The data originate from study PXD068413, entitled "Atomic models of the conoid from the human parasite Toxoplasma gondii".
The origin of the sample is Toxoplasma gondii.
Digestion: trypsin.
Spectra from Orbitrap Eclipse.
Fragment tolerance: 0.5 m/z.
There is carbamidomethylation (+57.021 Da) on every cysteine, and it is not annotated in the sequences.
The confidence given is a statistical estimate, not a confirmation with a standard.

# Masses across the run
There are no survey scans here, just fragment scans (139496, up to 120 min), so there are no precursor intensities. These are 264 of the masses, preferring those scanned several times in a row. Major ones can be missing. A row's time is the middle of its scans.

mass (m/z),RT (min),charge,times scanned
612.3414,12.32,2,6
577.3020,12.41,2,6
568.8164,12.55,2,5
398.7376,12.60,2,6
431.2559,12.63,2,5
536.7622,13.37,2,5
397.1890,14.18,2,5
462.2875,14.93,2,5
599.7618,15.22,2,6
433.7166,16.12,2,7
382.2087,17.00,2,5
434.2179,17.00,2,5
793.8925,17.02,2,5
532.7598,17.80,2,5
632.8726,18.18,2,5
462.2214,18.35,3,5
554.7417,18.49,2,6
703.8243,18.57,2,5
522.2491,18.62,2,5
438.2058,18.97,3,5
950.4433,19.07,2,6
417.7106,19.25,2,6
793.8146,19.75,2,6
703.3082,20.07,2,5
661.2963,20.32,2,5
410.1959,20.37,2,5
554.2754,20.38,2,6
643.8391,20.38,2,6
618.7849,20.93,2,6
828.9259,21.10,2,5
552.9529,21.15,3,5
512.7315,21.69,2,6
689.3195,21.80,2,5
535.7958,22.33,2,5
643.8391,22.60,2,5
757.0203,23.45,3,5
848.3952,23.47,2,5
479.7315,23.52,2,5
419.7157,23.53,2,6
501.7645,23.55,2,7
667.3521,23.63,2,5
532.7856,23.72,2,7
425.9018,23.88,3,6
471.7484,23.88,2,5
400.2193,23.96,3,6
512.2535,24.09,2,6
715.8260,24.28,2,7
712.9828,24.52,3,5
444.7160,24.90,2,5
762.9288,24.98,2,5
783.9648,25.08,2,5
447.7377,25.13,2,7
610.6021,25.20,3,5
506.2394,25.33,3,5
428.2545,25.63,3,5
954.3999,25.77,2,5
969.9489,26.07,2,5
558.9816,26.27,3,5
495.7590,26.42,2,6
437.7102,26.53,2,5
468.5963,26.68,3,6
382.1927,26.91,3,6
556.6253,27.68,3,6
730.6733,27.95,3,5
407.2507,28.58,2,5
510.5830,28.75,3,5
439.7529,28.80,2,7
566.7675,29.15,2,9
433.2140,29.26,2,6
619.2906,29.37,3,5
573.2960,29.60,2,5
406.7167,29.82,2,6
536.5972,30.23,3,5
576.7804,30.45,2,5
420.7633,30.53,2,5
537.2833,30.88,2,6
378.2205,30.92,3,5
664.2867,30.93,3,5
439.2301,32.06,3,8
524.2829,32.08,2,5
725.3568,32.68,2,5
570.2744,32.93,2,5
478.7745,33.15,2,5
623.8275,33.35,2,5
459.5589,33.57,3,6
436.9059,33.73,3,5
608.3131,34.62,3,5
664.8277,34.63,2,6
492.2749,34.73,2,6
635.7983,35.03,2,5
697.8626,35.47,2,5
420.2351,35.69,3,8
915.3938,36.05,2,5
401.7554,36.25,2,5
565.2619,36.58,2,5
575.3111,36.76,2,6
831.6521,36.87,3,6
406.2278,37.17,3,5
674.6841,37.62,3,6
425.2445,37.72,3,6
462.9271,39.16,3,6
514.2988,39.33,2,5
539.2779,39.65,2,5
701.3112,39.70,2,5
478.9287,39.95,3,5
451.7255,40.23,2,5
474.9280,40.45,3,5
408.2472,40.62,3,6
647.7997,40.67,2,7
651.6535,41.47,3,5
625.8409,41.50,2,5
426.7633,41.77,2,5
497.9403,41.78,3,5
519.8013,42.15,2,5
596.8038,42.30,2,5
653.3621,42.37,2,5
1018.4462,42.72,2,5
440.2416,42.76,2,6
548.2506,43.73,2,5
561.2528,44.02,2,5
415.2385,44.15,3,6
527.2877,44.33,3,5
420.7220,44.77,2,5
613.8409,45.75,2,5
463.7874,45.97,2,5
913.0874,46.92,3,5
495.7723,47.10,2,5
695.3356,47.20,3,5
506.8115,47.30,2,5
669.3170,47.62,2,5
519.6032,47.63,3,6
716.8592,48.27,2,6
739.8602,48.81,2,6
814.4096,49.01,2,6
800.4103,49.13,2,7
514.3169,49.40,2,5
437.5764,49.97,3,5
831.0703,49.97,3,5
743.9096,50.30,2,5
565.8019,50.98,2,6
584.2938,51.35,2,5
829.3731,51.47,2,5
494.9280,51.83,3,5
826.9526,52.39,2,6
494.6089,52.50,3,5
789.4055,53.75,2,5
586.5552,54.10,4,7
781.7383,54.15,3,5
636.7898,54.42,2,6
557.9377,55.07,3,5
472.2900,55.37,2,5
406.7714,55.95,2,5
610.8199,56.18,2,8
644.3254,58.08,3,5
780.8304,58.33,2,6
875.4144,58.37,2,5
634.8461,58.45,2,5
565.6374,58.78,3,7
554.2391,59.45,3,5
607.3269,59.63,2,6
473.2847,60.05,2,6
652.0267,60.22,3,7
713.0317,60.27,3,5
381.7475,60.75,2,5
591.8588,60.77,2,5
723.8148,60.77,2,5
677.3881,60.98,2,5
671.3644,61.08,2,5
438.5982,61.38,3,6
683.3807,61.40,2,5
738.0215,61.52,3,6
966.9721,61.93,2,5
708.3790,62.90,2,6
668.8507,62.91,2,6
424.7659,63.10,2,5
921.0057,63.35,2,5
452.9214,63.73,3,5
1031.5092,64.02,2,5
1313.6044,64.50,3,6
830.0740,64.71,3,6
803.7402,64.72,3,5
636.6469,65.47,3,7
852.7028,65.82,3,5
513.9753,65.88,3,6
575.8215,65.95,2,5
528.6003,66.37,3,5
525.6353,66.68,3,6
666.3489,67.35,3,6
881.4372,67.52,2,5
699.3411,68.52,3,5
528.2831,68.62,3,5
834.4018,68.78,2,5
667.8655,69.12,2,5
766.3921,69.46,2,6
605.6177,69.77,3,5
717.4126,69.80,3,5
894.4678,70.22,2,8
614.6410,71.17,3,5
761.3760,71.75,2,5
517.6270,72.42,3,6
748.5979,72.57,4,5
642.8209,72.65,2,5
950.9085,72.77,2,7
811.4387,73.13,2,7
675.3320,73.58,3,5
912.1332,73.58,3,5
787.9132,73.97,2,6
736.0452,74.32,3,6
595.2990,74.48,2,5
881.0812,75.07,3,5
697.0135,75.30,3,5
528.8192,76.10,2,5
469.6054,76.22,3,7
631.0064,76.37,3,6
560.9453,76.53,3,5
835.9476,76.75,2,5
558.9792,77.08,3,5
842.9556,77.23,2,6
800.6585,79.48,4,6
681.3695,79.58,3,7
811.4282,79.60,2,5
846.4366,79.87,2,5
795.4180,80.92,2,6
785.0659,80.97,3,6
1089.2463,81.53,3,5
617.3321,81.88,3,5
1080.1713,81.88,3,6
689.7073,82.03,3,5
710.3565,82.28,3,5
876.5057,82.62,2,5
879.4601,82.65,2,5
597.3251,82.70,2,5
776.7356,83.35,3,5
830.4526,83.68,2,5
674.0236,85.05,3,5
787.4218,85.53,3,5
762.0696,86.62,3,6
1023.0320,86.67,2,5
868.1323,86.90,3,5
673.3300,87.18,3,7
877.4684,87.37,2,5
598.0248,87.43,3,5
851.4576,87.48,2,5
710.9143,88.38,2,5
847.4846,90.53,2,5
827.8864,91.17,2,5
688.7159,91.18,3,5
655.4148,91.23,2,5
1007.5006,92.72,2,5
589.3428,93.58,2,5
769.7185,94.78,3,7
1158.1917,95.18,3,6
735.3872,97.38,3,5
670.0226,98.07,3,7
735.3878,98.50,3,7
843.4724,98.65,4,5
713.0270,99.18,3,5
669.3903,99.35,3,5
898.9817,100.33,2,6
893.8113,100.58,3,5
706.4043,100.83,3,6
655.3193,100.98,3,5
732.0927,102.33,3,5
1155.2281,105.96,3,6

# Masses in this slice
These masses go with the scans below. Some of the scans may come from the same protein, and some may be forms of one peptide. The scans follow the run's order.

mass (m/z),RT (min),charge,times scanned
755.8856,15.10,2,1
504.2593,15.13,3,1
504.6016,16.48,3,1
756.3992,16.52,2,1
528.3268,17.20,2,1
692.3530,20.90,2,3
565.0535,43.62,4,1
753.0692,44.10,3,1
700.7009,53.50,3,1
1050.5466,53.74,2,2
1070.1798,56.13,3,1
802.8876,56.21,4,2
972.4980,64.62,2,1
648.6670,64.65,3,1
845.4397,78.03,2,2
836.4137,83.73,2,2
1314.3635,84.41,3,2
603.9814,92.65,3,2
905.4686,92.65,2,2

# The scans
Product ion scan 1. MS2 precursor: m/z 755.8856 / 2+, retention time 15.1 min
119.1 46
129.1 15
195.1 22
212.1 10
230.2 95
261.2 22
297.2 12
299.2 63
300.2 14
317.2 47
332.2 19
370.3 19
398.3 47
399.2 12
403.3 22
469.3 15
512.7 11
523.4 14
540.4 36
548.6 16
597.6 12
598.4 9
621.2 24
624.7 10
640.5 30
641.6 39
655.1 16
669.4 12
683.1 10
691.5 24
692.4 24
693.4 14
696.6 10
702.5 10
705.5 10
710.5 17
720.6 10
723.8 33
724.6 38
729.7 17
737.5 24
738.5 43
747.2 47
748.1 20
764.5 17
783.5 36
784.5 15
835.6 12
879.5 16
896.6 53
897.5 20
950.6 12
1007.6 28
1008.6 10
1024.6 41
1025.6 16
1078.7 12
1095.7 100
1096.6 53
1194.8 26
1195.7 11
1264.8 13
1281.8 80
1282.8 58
Candidate: TQSVAQLNEHAANK
Est. probability: 0.99
Matched peaks: y1-H2O 129.1; b2 230.2; y2 261.2; b3-H2O 299.2; b3 317.2; y3 332.2; b4-H2O 398.3; y4 403.3; b5-H2O 469.3; y5-NH3 523.4; y5 540.4; y10²⁺ 548.6; y12²⁺ 641.6; y6 669.4; b13²⁺ 683.1; y13²⁺ 705.5; b7-H2O 710.5; p-H2O²⁺ 747.2; y7 783.5; y7 13C 784.5; y8 896.6; y8 13C 897.5; y9-NH3 1007.6; y9-NH3 13C 1008.6; y9 1024.6; y9 13C 1025.6; y10-NH3 1078.7; y10 1095.7; y10 13C 1096.6; y11 1194.8; y11 13C 1195.7; y12 1281.8; y12 13C 1282.8

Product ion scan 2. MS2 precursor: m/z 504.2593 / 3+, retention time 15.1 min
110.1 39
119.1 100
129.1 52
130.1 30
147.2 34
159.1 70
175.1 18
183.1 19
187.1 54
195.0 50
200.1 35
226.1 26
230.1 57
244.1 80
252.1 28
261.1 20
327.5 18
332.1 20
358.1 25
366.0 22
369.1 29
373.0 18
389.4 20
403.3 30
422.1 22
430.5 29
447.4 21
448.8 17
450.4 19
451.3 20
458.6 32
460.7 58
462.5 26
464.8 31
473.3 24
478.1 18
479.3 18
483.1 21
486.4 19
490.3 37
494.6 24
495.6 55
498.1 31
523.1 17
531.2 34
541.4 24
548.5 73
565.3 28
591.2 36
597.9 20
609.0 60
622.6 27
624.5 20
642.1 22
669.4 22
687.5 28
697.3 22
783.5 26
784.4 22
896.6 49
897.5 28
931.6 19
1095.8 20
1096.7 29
The same neutral mass as scan 1, in a different charge state and at about the same time. Recurring here: scan 1's y2, y3, y4, y6, y7, y8, y10 and y10²⁺.
Candidate: TQSVAQLNEHAANK
Est. probability: 0.99
Matched peaks: Imm-H 110.1; y1-H2O 129.1; y1 147.2; b2 230.1; y2 261.1; y3 332.1; y4 403.3; b8²⁺ or y12-H2O³⁺ 422.1; y8²⁺ 448.8; b9²⁺ 486.4; y10²⁺ 548.5; y11²⁺ 597.9; y6 669.4; y7 783.5; y8 896.6; y8 13C 897.5; y10 1095.8

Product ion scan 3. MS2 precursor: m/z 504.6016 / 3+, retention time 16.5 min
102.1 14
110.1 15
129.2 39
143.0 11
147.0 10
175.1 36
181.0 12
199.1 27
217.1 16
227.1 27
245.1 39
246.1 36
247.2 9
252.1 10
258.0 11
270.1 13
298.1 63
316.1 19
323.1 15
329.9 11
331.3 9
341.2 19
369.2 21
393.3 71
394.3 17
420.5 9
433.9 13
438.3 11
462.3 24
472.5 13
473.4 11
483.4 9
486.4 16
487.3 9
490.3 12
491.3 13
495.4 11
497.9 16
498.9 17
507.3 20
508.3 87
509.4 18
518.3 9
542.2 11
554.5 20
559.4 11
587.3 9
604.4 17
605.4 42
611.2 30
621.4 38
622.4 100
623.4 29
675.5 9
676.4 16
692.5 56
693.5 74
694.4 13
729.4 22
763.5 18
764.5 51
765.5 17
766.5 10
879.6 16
Candidate: KYILGAHGLSHCR
Est. probability: 0.99
Matched peaks: Imm-H 110.1; y1 175.1; b11³⁺ 393.3; y7²⁺ 433.9; y9²⁺ 497.9; p-H2O³⁺ 498.9; b4 518.3; y10²⁺ 554.5; y4 559.4; y11²⁺ 611.2; y12²⁺ 692.5; y6 729.4

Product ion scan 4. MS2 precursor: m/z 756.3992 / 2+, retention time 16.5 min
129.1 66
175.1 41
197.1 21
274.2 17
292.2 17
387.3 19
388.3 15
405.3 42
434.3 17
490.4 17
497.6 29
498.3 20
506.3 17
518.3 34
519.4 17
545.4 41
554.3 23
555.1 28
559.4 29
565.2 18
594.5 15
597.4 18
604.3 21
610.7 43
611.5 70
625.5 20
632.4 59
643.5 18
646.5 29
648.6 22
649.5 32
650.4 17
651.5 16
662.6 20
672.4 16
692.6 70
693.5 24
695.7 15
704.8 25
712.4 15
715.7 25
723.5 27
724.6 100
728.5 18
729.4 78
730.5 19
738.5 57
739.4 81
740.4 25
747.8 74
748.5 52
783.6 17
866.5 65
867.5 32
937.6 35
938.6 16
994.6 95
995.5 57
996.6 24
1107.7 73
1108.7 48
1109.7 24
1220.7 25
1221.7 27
The same neutral mass as scan 3, in a different charge state and at about the same time. The peaks in common include scan 3's b4, y1, y4, y6 and y12²⁺.
Candidate: KYILGAHGLSHCR
Est. probability: 0.99
Matched peaks: y1 175.1; b2-H2O 274.2; b2 292.2; b3-H2O 387.3; b3 405.3; a4 490.4; b4 518.3; y4 559.4; b6 646.5; y5 672.4; y12²⁺ 692.6; y6-NH3 712.4; y6 729.4; y6 13C 730.5; p-H2O²⁺ 747.8; b7 783.6; y7 866.5; y7 13C 867.5; y8 937.6; y8 13C 938.6; y9 994.6; y9 13C 995.5; y10 1107.7; y10 13C 1108.7; y11 1220.7

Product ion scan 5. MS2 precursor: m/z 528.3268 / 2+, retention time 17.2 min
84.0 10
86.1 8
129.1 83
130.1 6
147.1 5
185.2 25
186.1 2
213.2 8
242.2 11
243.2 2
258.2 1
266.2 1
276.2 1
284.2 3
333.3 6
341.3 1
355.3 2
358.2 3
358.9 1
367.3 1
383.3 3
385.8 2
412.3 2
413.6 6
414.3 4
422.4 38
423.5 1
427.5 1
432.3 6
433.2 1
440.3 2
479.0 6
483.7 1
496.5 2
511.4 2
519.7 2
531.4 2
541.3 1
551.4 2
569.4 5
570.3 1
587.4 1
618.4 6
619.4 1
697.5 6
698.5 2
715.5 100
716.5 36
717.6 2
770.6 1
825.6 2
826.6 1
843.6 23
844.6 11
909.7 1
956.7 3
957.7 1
Candidate: VLKPSVVGEK
Est. probability: 0.99
Matched peaks: Imm-L/I 86.1; y1-H2O 129.1; y1 147.1; a2 185.2; b2 213.2; y3 333.3; y7²⁺ 358.2; y4-H2O 414.3; y8²⁺ 422.4; y4 432.3; y4 13C 433.2; y9²⁺ 479.0; y5 531.4; y6 618.4; y6 13C 619.4; y7-H2O 697.5; y7 715.5; y7 13C 716.5; y8 843.6; y8 13C 844.6; y9 956.7; y9 13C 957.7

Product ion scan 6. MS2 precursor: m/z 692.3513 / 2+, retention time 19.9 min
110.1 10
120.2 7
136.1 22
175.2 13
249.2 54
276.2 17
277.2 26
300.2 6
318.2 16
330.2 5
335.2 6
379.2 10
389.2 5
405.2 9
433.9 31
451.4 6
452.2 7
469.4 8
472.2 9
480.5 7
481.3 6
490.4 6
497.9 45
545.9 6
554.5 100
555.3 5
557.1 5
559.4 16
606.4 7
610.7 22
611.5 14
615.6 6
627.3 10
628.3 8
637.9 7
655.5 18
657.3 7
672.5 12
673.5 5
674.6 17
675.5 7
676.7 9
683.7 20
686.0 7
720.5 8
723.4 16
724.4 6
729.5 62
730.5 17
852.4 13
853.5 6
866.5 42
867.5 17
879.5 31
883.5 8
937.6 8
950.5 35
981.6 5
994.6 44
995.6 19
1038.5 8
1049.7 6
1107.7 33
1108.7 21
Against scan 3, this peptide measures about 128.09 Da lighter. Recurring here: that scan's y1, y4, y6, y7²⁺, y9²⁺ and y10²⁺.
Candidate: YILGAHGLSHCR
Est. probability: 0.99
Matched peaks: Imm-H 110.1; y1 175.2; a2 249.2; b2 277.2; y2-NH3 318.2; y2 335.2; y7²⁺ 433.9; y8²⁺ 469.4; y3 472.2; a5 490.4; y9²⁺ 497.9; y10²⁺ 554.5; y4 559.4; b6 655.5; y5 672.5; y5 13C 673.5; p-H2O²⁺ 683.7; y6 729.5; y6 13C 730.5; y7 866.5; y7 13C 867.5; y8 937.6; y9 994.6; y9 13C 995.6; b10 1049.7; y10 1107.7; y10 13C 1108.7

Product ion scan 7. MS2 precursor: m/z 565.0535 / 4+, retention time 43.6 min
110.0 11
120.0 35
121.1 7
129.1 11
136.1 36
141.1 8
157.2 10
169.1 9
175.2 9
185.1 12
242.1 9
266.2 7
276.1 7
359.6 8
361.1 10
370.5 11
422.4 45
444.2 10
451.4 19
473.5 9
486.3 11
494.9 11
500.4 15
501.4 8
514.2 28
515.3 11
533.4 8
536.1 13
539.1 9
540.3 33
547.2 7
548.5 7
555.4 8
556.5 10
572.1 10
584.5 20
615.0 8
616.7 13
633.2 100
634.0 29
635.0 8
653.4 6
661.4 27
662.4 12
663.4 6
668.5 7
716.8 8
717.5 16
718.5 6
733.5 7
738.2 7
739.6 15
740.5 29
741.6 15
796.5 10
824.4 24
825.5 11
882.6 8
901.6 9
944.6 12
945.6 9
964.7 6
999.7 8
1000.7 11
Candidate: RSGNVFYPAPPAPTGQAELKR via the M+1 peak
Est. probability: 0.99
Matched peaks: Imm-F 120.0; a1 129.1; Imm-Y 136.1; y1-H2O 157.2; y1 175.2; y12³⁺ 422.4; y9²⁺ 500.4; b5 514.2; b5 13C 515.3; y11²⁺ 584.5; y17³⁺ 615.0; y12²⁺ 633.2; b6 661.4; b6 13C 662.4; y13²⁺ 668.5; y14²⁺ 716.8; a7 796.5; b7 824.4; b7 13C 825.5; y9 999.7

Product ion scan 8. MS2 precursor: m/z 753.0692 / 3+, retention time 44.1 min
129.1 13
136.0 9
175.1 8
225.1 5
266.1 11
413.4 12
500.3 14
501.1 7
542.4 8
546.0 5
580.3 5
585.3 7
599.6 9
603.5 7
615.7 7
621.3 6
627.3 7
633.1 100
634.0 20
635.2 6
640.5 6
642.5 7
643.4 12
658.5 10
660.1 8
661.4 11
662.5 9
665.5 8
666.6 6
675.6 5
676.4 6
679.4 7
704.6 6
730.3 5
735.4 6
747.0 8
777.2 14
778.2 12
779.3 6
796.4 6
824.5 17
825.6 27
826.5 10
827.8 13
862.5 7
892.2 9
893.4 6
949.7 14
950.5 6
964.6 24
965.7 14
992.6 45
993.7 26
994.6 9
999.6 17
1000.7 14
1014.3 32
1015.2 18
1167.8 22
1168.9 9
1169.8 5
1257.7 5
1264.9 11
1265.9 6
Candidate: RSGNVFYPAPPAPTGQAELKR via the M+1 peak
Est. probability: 0.80
Matched peaks: a1 129.1; Imm-Y 136.0; y1 175.1; y9²⁺ 500.3; y12²⁺ 633.1; b6-H2O 643.4; b6 661.4; p-H2O³⁺ 747.0; a7 796.4; b7 824.5; a9 964.6; b9 992.6; b9 13C 993.7; y9 999.6; y9 13C 1000.7; y11 1167.8; y11 13C 1168.9; b12 1257.7; y12 1264.9; y12 13C 1265.9

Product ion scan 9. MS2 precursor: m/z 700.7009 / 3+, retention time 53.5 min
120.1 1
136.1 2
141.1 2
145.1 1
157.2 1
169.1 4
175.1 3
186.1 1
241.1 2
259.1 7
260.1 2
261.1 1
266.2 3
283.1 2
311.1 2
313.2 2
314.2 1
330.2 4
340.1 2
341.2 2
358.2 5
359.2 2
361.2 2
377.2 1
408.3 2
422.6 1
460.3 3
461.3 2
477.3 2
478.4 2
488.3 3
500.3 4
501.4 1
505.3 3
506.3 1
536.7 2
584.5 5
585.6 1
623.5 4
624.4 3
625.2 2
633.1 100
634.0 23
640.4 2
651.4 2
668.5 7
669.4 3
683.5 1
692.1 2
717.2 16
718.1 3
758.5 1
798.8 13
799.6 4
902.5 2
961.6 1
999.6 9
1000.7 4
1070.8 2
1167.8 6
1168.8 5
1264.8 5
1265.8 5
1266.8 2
Candidate: SGNVFYPAPPAPTGQAELKR
Est. probability: 0.99
Matched peaks: y1 175.1; b3 259.1; a4 330.2; b4 358.2; b5-NH3 488.3; y9²⁺ 500.3; b5 505.3; y11²⁺ 584.5; y12²⁺ 633.1; b6-NH3 651.4; y14²⁺ 717.2; y15²⁺ 798.8; y9 999.6; y9 13C 1000.7; y11 1167.8; y11 13C 1168.8; y12 1264.8; y12 13C 1265.8

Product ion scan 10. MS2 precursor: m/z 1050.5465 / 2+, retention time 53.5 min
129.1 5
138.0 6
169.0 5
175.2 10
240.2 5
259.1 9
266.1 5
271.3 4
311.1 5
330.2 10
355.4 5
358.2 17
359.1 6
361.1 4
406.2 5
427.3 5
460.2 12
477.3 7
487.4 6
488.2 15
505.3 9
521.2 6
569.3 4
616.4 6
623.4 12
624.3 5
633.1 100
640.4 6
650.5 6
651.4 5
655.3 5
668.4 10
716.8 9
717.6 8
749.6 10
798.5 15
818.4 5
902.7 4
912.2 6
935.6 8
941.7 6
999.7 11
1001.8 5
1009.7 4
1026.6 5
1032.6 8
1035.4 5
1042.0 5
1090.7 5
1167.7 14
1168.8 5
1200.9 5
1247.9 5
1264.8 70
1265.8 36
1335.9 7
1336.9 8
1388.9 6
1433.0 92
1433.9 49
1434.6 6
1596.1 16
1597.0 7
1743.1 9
Same neutral mass as scan 9, at another charge and at about the same time. Recurring here: scan 9's b5, y1, y9, y11, y12, y12²⁺, y14²⁺ and y15²⁺.
Candidate: SGNVFYPAPPAPTGQAELKR
Est. probability: 0.99
Matched peaks: y1 175.2; b3 259.1; a4 330.2; b4 358.2; a5 477.3; b5-H2O 487.4; b5-NH3 488.2; b5 505.3; y5 616.4; y12²⁺ 633.1; a6 640.4; b6-H2O 650.5; b6 668.4; y14²⁺ 716.8; y15²⁺ 798.5; b8-H2O 818.4; y8 902.7; y9 999.7; y11 1167.7; y11 13C 1168.8; y12-NH3 1247.9; y12 1264.8; y12 13C 1265.8; y13 1335.9; y14 1433.0; y14 13C 1433.9; y15 1596.1; y15 13C 1597.0; y16 1743.1

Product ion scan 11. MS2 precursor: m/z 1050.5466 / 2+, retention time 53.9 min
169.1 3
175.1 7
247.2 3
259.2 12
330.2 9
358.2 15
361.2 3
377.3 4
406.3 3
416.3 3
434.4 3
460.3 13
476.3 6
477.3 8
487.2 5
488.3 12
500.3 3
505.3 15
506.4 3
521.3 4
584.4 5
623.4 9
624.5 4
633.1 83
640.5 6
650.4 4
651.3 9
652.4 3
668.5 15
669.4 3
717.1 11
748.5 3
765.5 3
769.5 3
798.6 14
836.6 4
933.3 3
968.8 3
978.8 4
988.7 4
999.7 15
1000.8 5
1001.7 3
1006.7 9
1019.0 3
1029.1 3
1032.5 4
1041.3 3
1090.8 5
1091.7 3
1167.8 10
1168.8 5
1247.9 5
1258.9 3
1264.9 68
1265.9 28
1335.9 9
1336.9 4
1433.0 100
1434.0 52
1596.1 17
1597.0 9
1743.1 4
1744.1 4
Same precursor as scan 10 and at about the same time. Shared peaks include scan 10's y12, y12²⁺, y13, y14, y14²⁺, y15, y15²⁺ and y16.
Candidate: SGNVFYPAPPAPTGQAELKR
Est. probability: 0.99
Matched peaks: y1 175.1; b3 259.2; a4 330.2; b4 358.2; y3 416.3; a5 477.3; b5-H2O 487.2; b5-NH3 488.3; b5 505.3; b5 13C 506.4; y11²⁺ 584.4; y12²⁺ 633.1; a6 640.5; b6-H2O 650.4; b6-NH3 651.3; b6-NH3 13C 652.4; b6 668.5; b6 13C 669.4; y14²⁺ 717.1; b7-NH3 748.5; b7 765.5; y15²⁺ 798.6; b8 836.6; y18²⁺ 978.8; y9 999.7; y9 13C 1000.8; y11 1167.8; y11 13C 1168.8; y12-NH3 1247.9; y12 1264.9; y12 13C 1265.9; y13 1335.9; y13 13C 1336.9; y14 1433.0; y14 13C 1434.0; y15 1596.1; y15 13C 1597.0; y16 1743.1; y16 13C 1744.1

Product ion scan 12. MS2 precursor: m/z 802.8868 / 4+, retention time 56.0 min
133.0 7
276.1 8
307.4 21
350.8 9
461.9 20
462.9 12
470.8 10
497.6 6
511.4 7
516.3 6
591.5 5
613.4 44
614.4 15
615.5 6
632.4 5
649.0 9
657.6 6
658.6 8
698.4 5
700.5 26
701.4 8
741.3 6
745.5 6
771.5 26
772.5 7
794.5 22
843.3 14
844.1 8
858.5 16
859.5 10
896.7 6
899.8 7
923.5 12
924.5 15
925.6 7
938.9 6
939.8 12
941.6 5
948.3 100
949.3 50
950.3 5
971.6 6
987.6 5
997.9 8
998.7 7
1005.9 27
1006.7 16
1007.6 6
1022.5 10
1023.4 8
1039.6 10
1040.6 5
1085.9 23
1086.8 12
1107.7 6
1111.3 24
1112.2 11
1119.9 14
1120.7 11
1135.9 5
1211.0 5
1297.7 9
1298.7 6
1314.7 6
Candidate: QALCHNTDVCDPIYRPAPELSASPQVNR
Est. probability: 0.99
Matched peaks: y5²⁺ 307.4; y6²⁺ 350.8; b8²⁺ 470.8; y4 516.3; y5 613.4; y5 13C 614.4; y6 700.5; y6 13C 701.4; y7 771.5; y7 13C 772.5; y15²⁺ 843.3; y8 858.5; y8 13C 859.5; y16²⁺ 899.8; b8-NH3 923.5; y17²⁺ 948.3; y9 971.6; y18²⁺ 1005.9; b9-NH3 1022.5; b9-NH3 13C 1023.4; b9 1039.6; b9 13C 1040.6; y19²⁺ 1085.9; b19²⁺ 1119.9; b11-NH3 1297.7; b11 1314.7

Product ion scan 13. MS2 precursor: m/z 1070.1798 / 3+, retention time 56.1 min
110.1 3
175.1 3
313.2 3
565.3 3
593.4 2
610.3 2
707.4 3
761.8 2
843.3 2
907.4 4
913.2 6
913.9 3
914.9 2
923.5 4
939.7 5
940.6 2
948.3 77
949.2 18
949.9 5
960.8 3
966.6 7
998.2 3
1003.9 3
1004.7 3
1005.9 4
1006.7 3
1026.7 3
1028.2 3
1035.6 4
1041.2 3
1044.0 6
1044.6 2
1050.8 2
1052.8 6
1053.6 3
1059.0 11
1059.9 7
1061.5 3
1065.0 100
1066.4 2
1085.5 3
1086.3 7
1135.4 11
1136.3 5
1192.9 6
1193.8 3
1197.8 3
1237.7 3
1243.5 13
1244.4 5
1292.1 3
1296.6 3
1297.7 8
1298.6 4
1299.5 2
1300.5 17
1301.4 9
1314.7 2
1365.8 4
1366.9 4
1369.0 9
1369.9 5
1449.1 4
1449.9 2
The same neutral mass as scan 12, at another charge and at about the same time. The peaks in common include scan 12's b11, y17²⁺ and y19²⁺.
Candidate: QALCHNTDVCDPIYRPAPELSASPQVNR
Est. probability: 0.99
Matched peaks: Imm-H 110.1; y1 175.1; b3 313.2; b5 610.3; y17²⁺ 948.3; y19²⁺ 1085.5; y20²⁺ 1135.4; y22²⁺ 1243.5; y23²⁺ 1300.5; b11 1314.7; y13 1365.8; y13 13C 1366.9; y24²⁺ 1369.0

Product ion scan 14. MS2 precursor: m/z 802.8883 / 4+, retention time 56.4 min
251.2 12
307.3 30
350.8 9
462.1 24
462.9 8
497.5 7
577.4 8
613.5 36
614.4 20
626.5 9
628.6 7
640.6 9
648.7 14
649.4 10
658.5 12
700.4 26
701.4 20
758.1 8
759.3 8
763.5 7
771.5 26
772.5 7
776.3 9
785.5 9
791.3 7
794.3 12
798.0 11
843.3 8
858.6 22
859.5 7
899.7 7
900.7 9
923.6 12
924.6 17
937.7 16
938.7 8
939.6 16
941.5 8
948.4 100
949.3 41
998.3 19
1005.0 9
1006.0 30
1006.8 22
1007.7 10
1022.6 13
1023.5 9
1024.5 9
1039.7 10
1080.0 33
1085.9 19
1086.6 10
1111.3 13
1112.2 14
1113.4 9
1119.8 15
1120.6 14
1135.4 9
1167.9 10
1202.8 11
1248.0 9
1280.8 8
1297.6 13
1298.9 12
Same precursor as scan 12 and at about the same time. Shared peaks include scan 12's y6²⁺, y7, y8, y15²⁺, y16²⁺, y17²⁺, y18²⁺ and y19²⁺.
Candidate: QALCHNTDVCDPIYRPAPELSASPQVNR
Est. probability: 0.90
Matched peaks: y5²⁺ 307.3; y6²⁺ 350.8; y5 613.5; y6 700.4; y7 771.5; y7 13C 772.5; y15²⁺ 843.3; y8 858.6; y8 13C 859.5; y16²⁺ 899.7; b25³⁺ 941.5; y17²⁺ 948.4; y18²⁺ 1006.0; b9-NH3 1022.6; b9-NH3 13C 1023.5; b9 1039.7; y19²⁺ 1085.9; b19²⁺ 1119.8; y20²⁺ 1135.4; b11-NH3 1297.6; b23²⁺ 1298.9

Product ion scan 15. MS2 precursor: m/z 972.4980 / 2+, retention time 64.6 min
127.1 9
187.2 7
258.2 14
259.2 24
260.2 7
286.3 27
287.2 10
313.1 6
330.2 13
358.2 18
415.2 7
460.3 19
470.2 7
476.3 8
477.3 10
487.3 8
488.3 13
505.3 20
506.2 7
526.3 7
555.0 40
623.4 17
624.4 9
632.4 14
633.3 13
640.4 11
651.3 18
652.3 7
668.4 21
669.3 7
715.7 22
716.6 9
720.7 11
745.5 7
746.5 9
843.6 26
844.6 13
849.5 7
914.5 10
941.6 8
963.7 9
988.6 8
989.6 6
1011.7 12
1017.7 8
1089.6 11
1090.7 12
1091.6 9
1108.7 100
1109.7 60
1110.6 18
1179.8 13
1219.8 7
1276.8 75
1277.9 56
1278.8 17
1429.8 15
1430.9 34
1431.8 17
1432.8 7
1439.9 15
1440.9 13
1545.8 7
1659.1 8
Relative to scan 10, this peptide measures about 156.10 Da lighter. Shared peaks include scan 10's b3, b4, b5 and b6. Moved by the same mass: that scan's y5 to 460.3 (y4 here), y8 to 746.5 (y7 here), y9 to 843.6 (y8 here), y11 to 1011.7 (y10 here), y12 to 1108.7 (y11 here).
Candidate: SGNVFYPAPPAPTGQAELK
Est. probability: 0.99
Matched peaks: b2-H2O 127.1; b3 259.2; a4 330.2; b4 358.2; y4 460.3; a5 477.3; b5-H2O 487.3; b5-NH3 488.3; b5 505.3; b5 13C 506.2; y11²⁺ 555.0; a6 640.4; b6-NH3 651.3; b6-NH3 13C 652.3; b6 668.4; b6 13C 669.3; y14²⁺ 720.7; y7 746.5; y8 843.6; y8 13C 844.6; y9 914.5; p-H2O²⁺ 963.7; y10 1011.7; y11-H2O 1090.7; y11-H2O 13C 1091.6; y11 1108.7; y11 13C 1109.7; y12 1179.8; y13 1276.8; y13 13C 1277.9; y14 1439.9; y14 13C 1440.9

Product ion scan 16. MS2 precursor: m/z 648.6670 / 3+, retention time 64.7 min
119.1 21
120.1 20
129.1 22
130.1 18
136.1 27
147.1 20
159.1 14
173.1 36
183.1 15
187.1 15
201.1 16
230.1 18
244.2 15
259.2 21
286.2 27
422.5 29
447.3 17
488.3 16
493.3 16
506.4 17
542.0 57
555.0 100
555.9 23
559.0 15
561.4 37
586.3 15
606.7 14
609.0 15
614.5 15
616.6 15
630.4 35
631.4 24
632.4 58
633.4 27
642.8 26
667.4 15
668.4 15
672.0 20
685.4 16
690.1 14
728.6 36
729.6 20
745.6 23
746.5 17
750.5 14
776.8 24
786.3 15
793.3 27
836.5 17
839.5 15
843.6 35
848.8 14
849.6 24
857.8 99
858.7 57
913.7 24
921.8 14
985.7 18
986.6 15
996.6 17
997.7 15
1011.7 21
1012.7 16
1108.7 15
The same neutral mass as scan 15, in a different charge state and at about the same time. Recurring here: scan 15's b3, y10, y11 and y11²⁺.
Candidate: SGNVFYPAPPAPTGQAELK
Est. probability: 0.90
Matched peaks: Imm-Y 136.1; y1 147.1; b3 259.2; y8²⁺ 422.5; b5-NH3 488.3; y10²⁺ 506.4; y11²⁺ 555.0; p-H2O³⁺ 642.8; b8 836.5; y8 or y16²⁺ 843.6; y10 1011.7; y10 13C 1012.7; y11 1108.7

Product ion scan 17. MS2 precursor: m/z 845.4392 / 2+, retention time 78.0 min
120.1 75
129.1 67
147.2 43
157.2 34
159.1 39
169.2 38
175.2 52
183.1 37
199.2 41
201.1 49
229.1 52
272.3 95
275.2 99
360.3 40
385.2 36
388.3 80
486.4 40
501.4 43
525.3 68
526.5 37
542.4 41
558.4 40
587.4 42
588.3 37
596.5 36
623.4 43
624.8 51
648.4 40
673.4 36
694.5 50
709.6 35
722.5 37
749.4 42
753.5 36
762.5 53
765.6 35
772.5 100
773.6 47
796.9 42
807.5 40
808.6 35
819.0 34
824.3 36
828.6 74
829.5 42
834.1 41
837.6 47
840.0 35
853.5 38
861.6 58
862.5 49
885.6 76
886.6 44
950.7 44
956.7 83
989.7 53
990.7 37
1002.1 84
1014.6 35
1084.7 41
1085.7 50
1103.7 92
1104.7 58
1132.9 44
Candidate: ATNNWNQVNFILGAK
Est. probability: 0.99
Matched peaks: Imm-F 120.1; y1 147.2; Imm-W 159.1; y3 275.2; y4 388.3; y5 501.4; b5 587.4; y6 648.4; y7 762.5; y8 861.6; y9 989.7; y9 13C 990.7; y10 1103.7; y10 13C 1104.7

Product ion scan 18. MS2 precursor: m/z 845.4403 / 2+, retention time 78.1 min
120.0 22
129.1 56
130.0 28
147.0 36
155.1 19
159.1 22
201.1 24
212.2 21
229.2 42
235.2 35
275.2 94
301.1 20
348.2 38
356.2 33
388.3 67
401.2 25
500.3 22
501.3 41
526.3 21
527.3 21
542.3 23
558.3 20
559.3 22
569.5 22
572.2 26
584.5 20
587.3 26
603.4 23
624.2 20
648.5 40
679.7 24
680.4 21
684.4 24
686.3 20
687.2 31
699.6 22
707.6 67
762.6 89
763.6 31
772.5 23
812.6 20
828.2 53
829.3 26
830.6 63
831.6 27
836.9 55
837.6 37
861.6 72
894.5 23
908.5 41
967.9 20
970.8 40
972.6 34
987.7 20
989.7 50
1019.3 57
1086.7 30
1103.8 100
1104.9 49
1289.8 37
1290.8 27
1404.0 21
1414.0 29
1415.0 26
The same precursor as scan 17 and at about the same time. Shared peaks include that scan's y3, y4, y5, y6, y7, y8, y9 and y10.
Candidate: ATNNWNQVNFILGAK
Est. probability: 0.99
Matched peaks: y1 147.0; b2-H2O 155.1; Imm-W 159.1; y3 275.2; y4 388.3; b4 401.2; y5 501.3; a5 559.3; b5 587.3; y6 648.5; b6-NH3 684.4; y7 762.6; y7 13C 763.6; p-H2O²⁺ 836.9; y8 861.6; y9 989.7; y10-NH3 1086.7; y10 1103.8; y10 13C 1104.9; y11 1289.8; y11 13C 1290.8

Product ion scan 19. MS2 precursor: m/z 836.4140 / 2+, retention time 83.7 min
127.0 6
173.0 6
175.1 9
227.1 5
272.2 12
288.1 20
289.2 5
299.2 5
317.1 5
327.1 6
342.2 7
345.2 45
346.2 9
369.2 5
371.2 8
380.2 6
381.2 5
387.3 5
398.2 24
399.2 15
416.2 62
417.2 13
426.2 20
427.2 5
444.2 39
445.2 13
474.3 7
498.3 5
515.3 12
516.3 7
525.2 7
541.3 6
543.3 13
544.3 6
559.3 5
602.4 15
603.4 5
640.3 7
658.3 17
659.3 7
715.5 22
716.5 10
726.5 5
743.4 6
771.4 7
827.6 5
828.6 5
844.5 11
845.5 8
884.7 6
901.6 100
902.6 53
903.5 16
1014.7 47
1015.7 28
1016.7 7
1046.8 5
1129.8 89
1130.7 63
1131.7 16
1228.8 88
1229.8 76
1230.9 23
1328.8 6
Candidate: unidentified

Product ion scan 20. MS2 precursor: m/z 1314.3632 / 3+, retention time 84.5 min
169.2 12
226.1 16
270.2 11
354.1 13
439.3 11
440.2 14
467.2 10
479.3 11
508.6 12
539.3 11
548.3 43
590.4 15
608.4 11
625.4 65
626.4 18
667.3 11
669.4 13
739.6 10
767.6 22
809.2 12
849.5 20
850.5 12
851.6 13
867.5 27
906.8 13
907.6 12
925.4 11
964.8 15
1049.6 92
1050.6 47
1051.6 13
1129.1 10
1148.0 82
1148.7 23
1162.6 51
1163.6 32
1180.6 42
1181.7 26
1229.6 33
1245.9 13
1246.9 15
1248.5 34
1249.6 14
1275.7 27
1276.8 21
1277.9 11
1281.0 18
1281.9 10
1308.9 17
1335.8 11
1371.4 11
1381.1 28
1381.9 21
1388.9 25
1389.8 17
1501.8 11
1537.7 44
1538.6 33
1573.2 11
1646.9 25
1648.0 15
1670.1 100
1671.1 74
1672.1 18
Candidate: none found

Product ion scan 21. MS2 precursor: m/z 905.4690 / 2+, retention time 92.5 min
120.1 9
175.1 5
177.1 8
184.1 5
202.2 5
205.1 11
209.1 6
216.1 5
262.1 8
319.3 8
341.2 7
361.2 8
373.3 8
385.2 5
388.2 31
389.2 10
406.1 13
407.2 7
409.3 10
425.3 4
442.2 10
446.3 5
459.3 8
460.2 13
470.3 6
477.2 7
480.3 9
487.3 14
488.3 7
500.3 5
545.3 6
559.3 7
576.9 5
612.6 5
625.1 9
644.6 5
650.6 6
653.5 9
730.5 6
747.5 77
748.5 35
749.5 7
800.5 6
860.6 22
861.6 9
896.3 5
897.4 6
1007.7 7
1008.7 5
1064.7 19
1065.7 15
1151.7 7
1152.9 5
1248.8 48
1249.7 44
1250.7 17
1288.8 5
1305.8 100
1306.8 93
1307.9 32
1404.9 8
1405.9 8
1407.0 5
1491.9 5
Candidate: GFNSVGPSGFLPGLAFSR
Est. probability: 0.99
Matched peaks: Imm-F 120.1; y1 175.1; a2 177.1; b2 205.1; y2 262.1; b3 319.3; b4-H2O 388.2; b4 406.1; y3 409.3; a5 477.2; y4 480.3; b5-H2O 487.3; b6-NH3 545.3; y12²⁺ 625.1; y6 650.6; y13²⁺ 653.5; y7-NH3 730.5; y7 747.5; y7 13C 748.5; y8 860.6; y8 13C 861.6; y9 1007.7; y9 13C 1008.7; y10 1064.7; y10 13C 1065.7; y11 1151.7; y11 13C 1152.9; y12 1248.8; y12 13C 1249.7; y13-NH3 1288.8; y13 1305.8; y13 13C 1306.8; y14 1404.9; y14 13C 1405.9; y15 1491.9

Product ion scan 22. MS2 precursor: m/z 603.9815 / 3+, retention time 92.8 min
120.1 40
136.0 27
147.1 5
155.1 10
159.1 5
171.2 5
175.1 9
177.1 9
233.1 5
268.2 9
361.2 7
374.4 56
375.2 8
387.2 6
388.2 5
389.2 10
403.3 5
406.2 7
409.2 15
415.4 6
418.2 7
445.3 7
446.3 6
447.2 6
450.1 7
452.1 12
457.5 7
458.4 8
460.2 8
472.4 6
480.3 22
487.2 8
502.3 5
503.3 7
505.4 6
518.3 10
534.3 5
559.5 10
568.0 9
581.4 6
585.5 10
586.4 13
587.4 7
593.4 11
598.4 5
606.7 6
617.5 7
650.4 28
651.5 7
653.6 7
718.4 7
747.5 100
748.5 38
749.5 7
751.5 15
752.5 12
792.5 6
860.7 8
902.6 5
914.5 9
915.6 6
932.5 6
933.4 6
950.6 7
Same neutral mass as scan 21, at another charge and at about the same time. Shared peaks include that scan's b4, y1, y3, y4, y6, y7, y8 and y13²⁺.
Candidate: GFNSVGPSGFLPGLAFSR
Est. probability: 0.99
Matched peaks: Imm-F 120.1; y1 175.1; a2 177.1; y7²⁺ 374.4; b4-NH3 389.2; b4 406.2; y3 409.2; y4 480.3; b5-H2O 487.2; b5 505.4; a6 534.3; y5 593.4; y6 650.4; y6 13C 651.5; y13²⁺ 653.6; a8 718.4; y7 747.5; y7 13C 748.5; y8 860.7; b10-H2O 932.5; b10 950.6

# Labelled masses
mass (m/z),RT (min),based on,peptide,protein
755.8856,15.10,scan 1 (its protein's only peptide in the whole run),TQSVAQLNEHAANK,Uncharacterized protein (A0A7J6JXM6) (rests on one peptide)
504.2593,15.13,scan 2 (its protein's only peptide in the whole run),TQSVAQLNEHAANK,Uncharacterized protein (A0A7J6JXM6) (rests on one peptide)
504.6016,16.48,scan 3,KYILGAHGLSHCR,ALV7
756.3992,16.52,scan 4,KYILGAHGLSHCR,ALV7
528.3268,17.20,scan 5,VLKPSVVGEK,ALV7
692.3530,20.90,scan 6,YILGAHGLSHCR,ALV7
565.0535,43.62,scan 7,RSGNVFYPAPPAPTGQAELKR via the M+1 peak,Uncharacterized protein (S8F5F5)
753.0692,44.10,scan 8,RSGNVFYPAPPAPTGQAELKR via the M+1 peak (uncertain),"Uncharacterized protein (S8F5F5), if the peptide is right"
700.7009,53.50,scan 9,SGNVFYPAPPAPTGQAELKR,Uncharacterized protein (S8F5F5)
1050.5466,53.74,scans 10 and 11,SGNVFYPAPPAPTGQAELKR,Uncharacterized protein (S8F5F5)
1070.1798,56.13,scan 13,QALCHNTDVCDPIYRPAPELSASPQVNR,Uncharacterized protein (S8F5F5)
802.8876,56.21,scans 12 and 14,QALCHNTDVCDPIYRPAPELSASPQVNR,Uncharacterized protein (S8F5F5)
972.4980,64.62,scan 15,SGNVFYPAPPAPTGQAELK,Uncharacterized protein (S8F5F5)
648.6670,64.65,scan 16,SGNVFYPAPPAPTGQAELK,Uncharacterized protein (S8F5F5)
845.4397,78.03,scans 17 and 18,ATNNWNQVNFILGAK,Uncharacterized protein (S8F5F5)
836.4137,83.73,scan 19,unknown,-
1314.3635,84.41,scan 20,unknown,-
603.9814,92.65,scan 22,GFNSVGPSGFLPGLAFSR,Uncharacterized protein (S8F5F5)
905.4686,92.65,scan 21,GFNSVGPSGFLPGLAFSR,Uncharacterized protein (S8F5F5)

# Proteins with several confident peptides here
- Scans 3, 4, 5 and 6: 3 peptides of Alveolin domain containing intermediate filament IMC11 (ALV7, S8GG14). These scans cover residues 13-25 and 36-45 of its 134 residues.
- Scans 7, 9, 10, 11, 12, 13, 14, 15, 16, 17, 18, 21 and 22: 6 peptides of Uncharacterized protein (TGME49_274160, S8F5F5). These scans cover residues 301-315 and 413-479 of its 525 residues. Scan 8 may belong here too.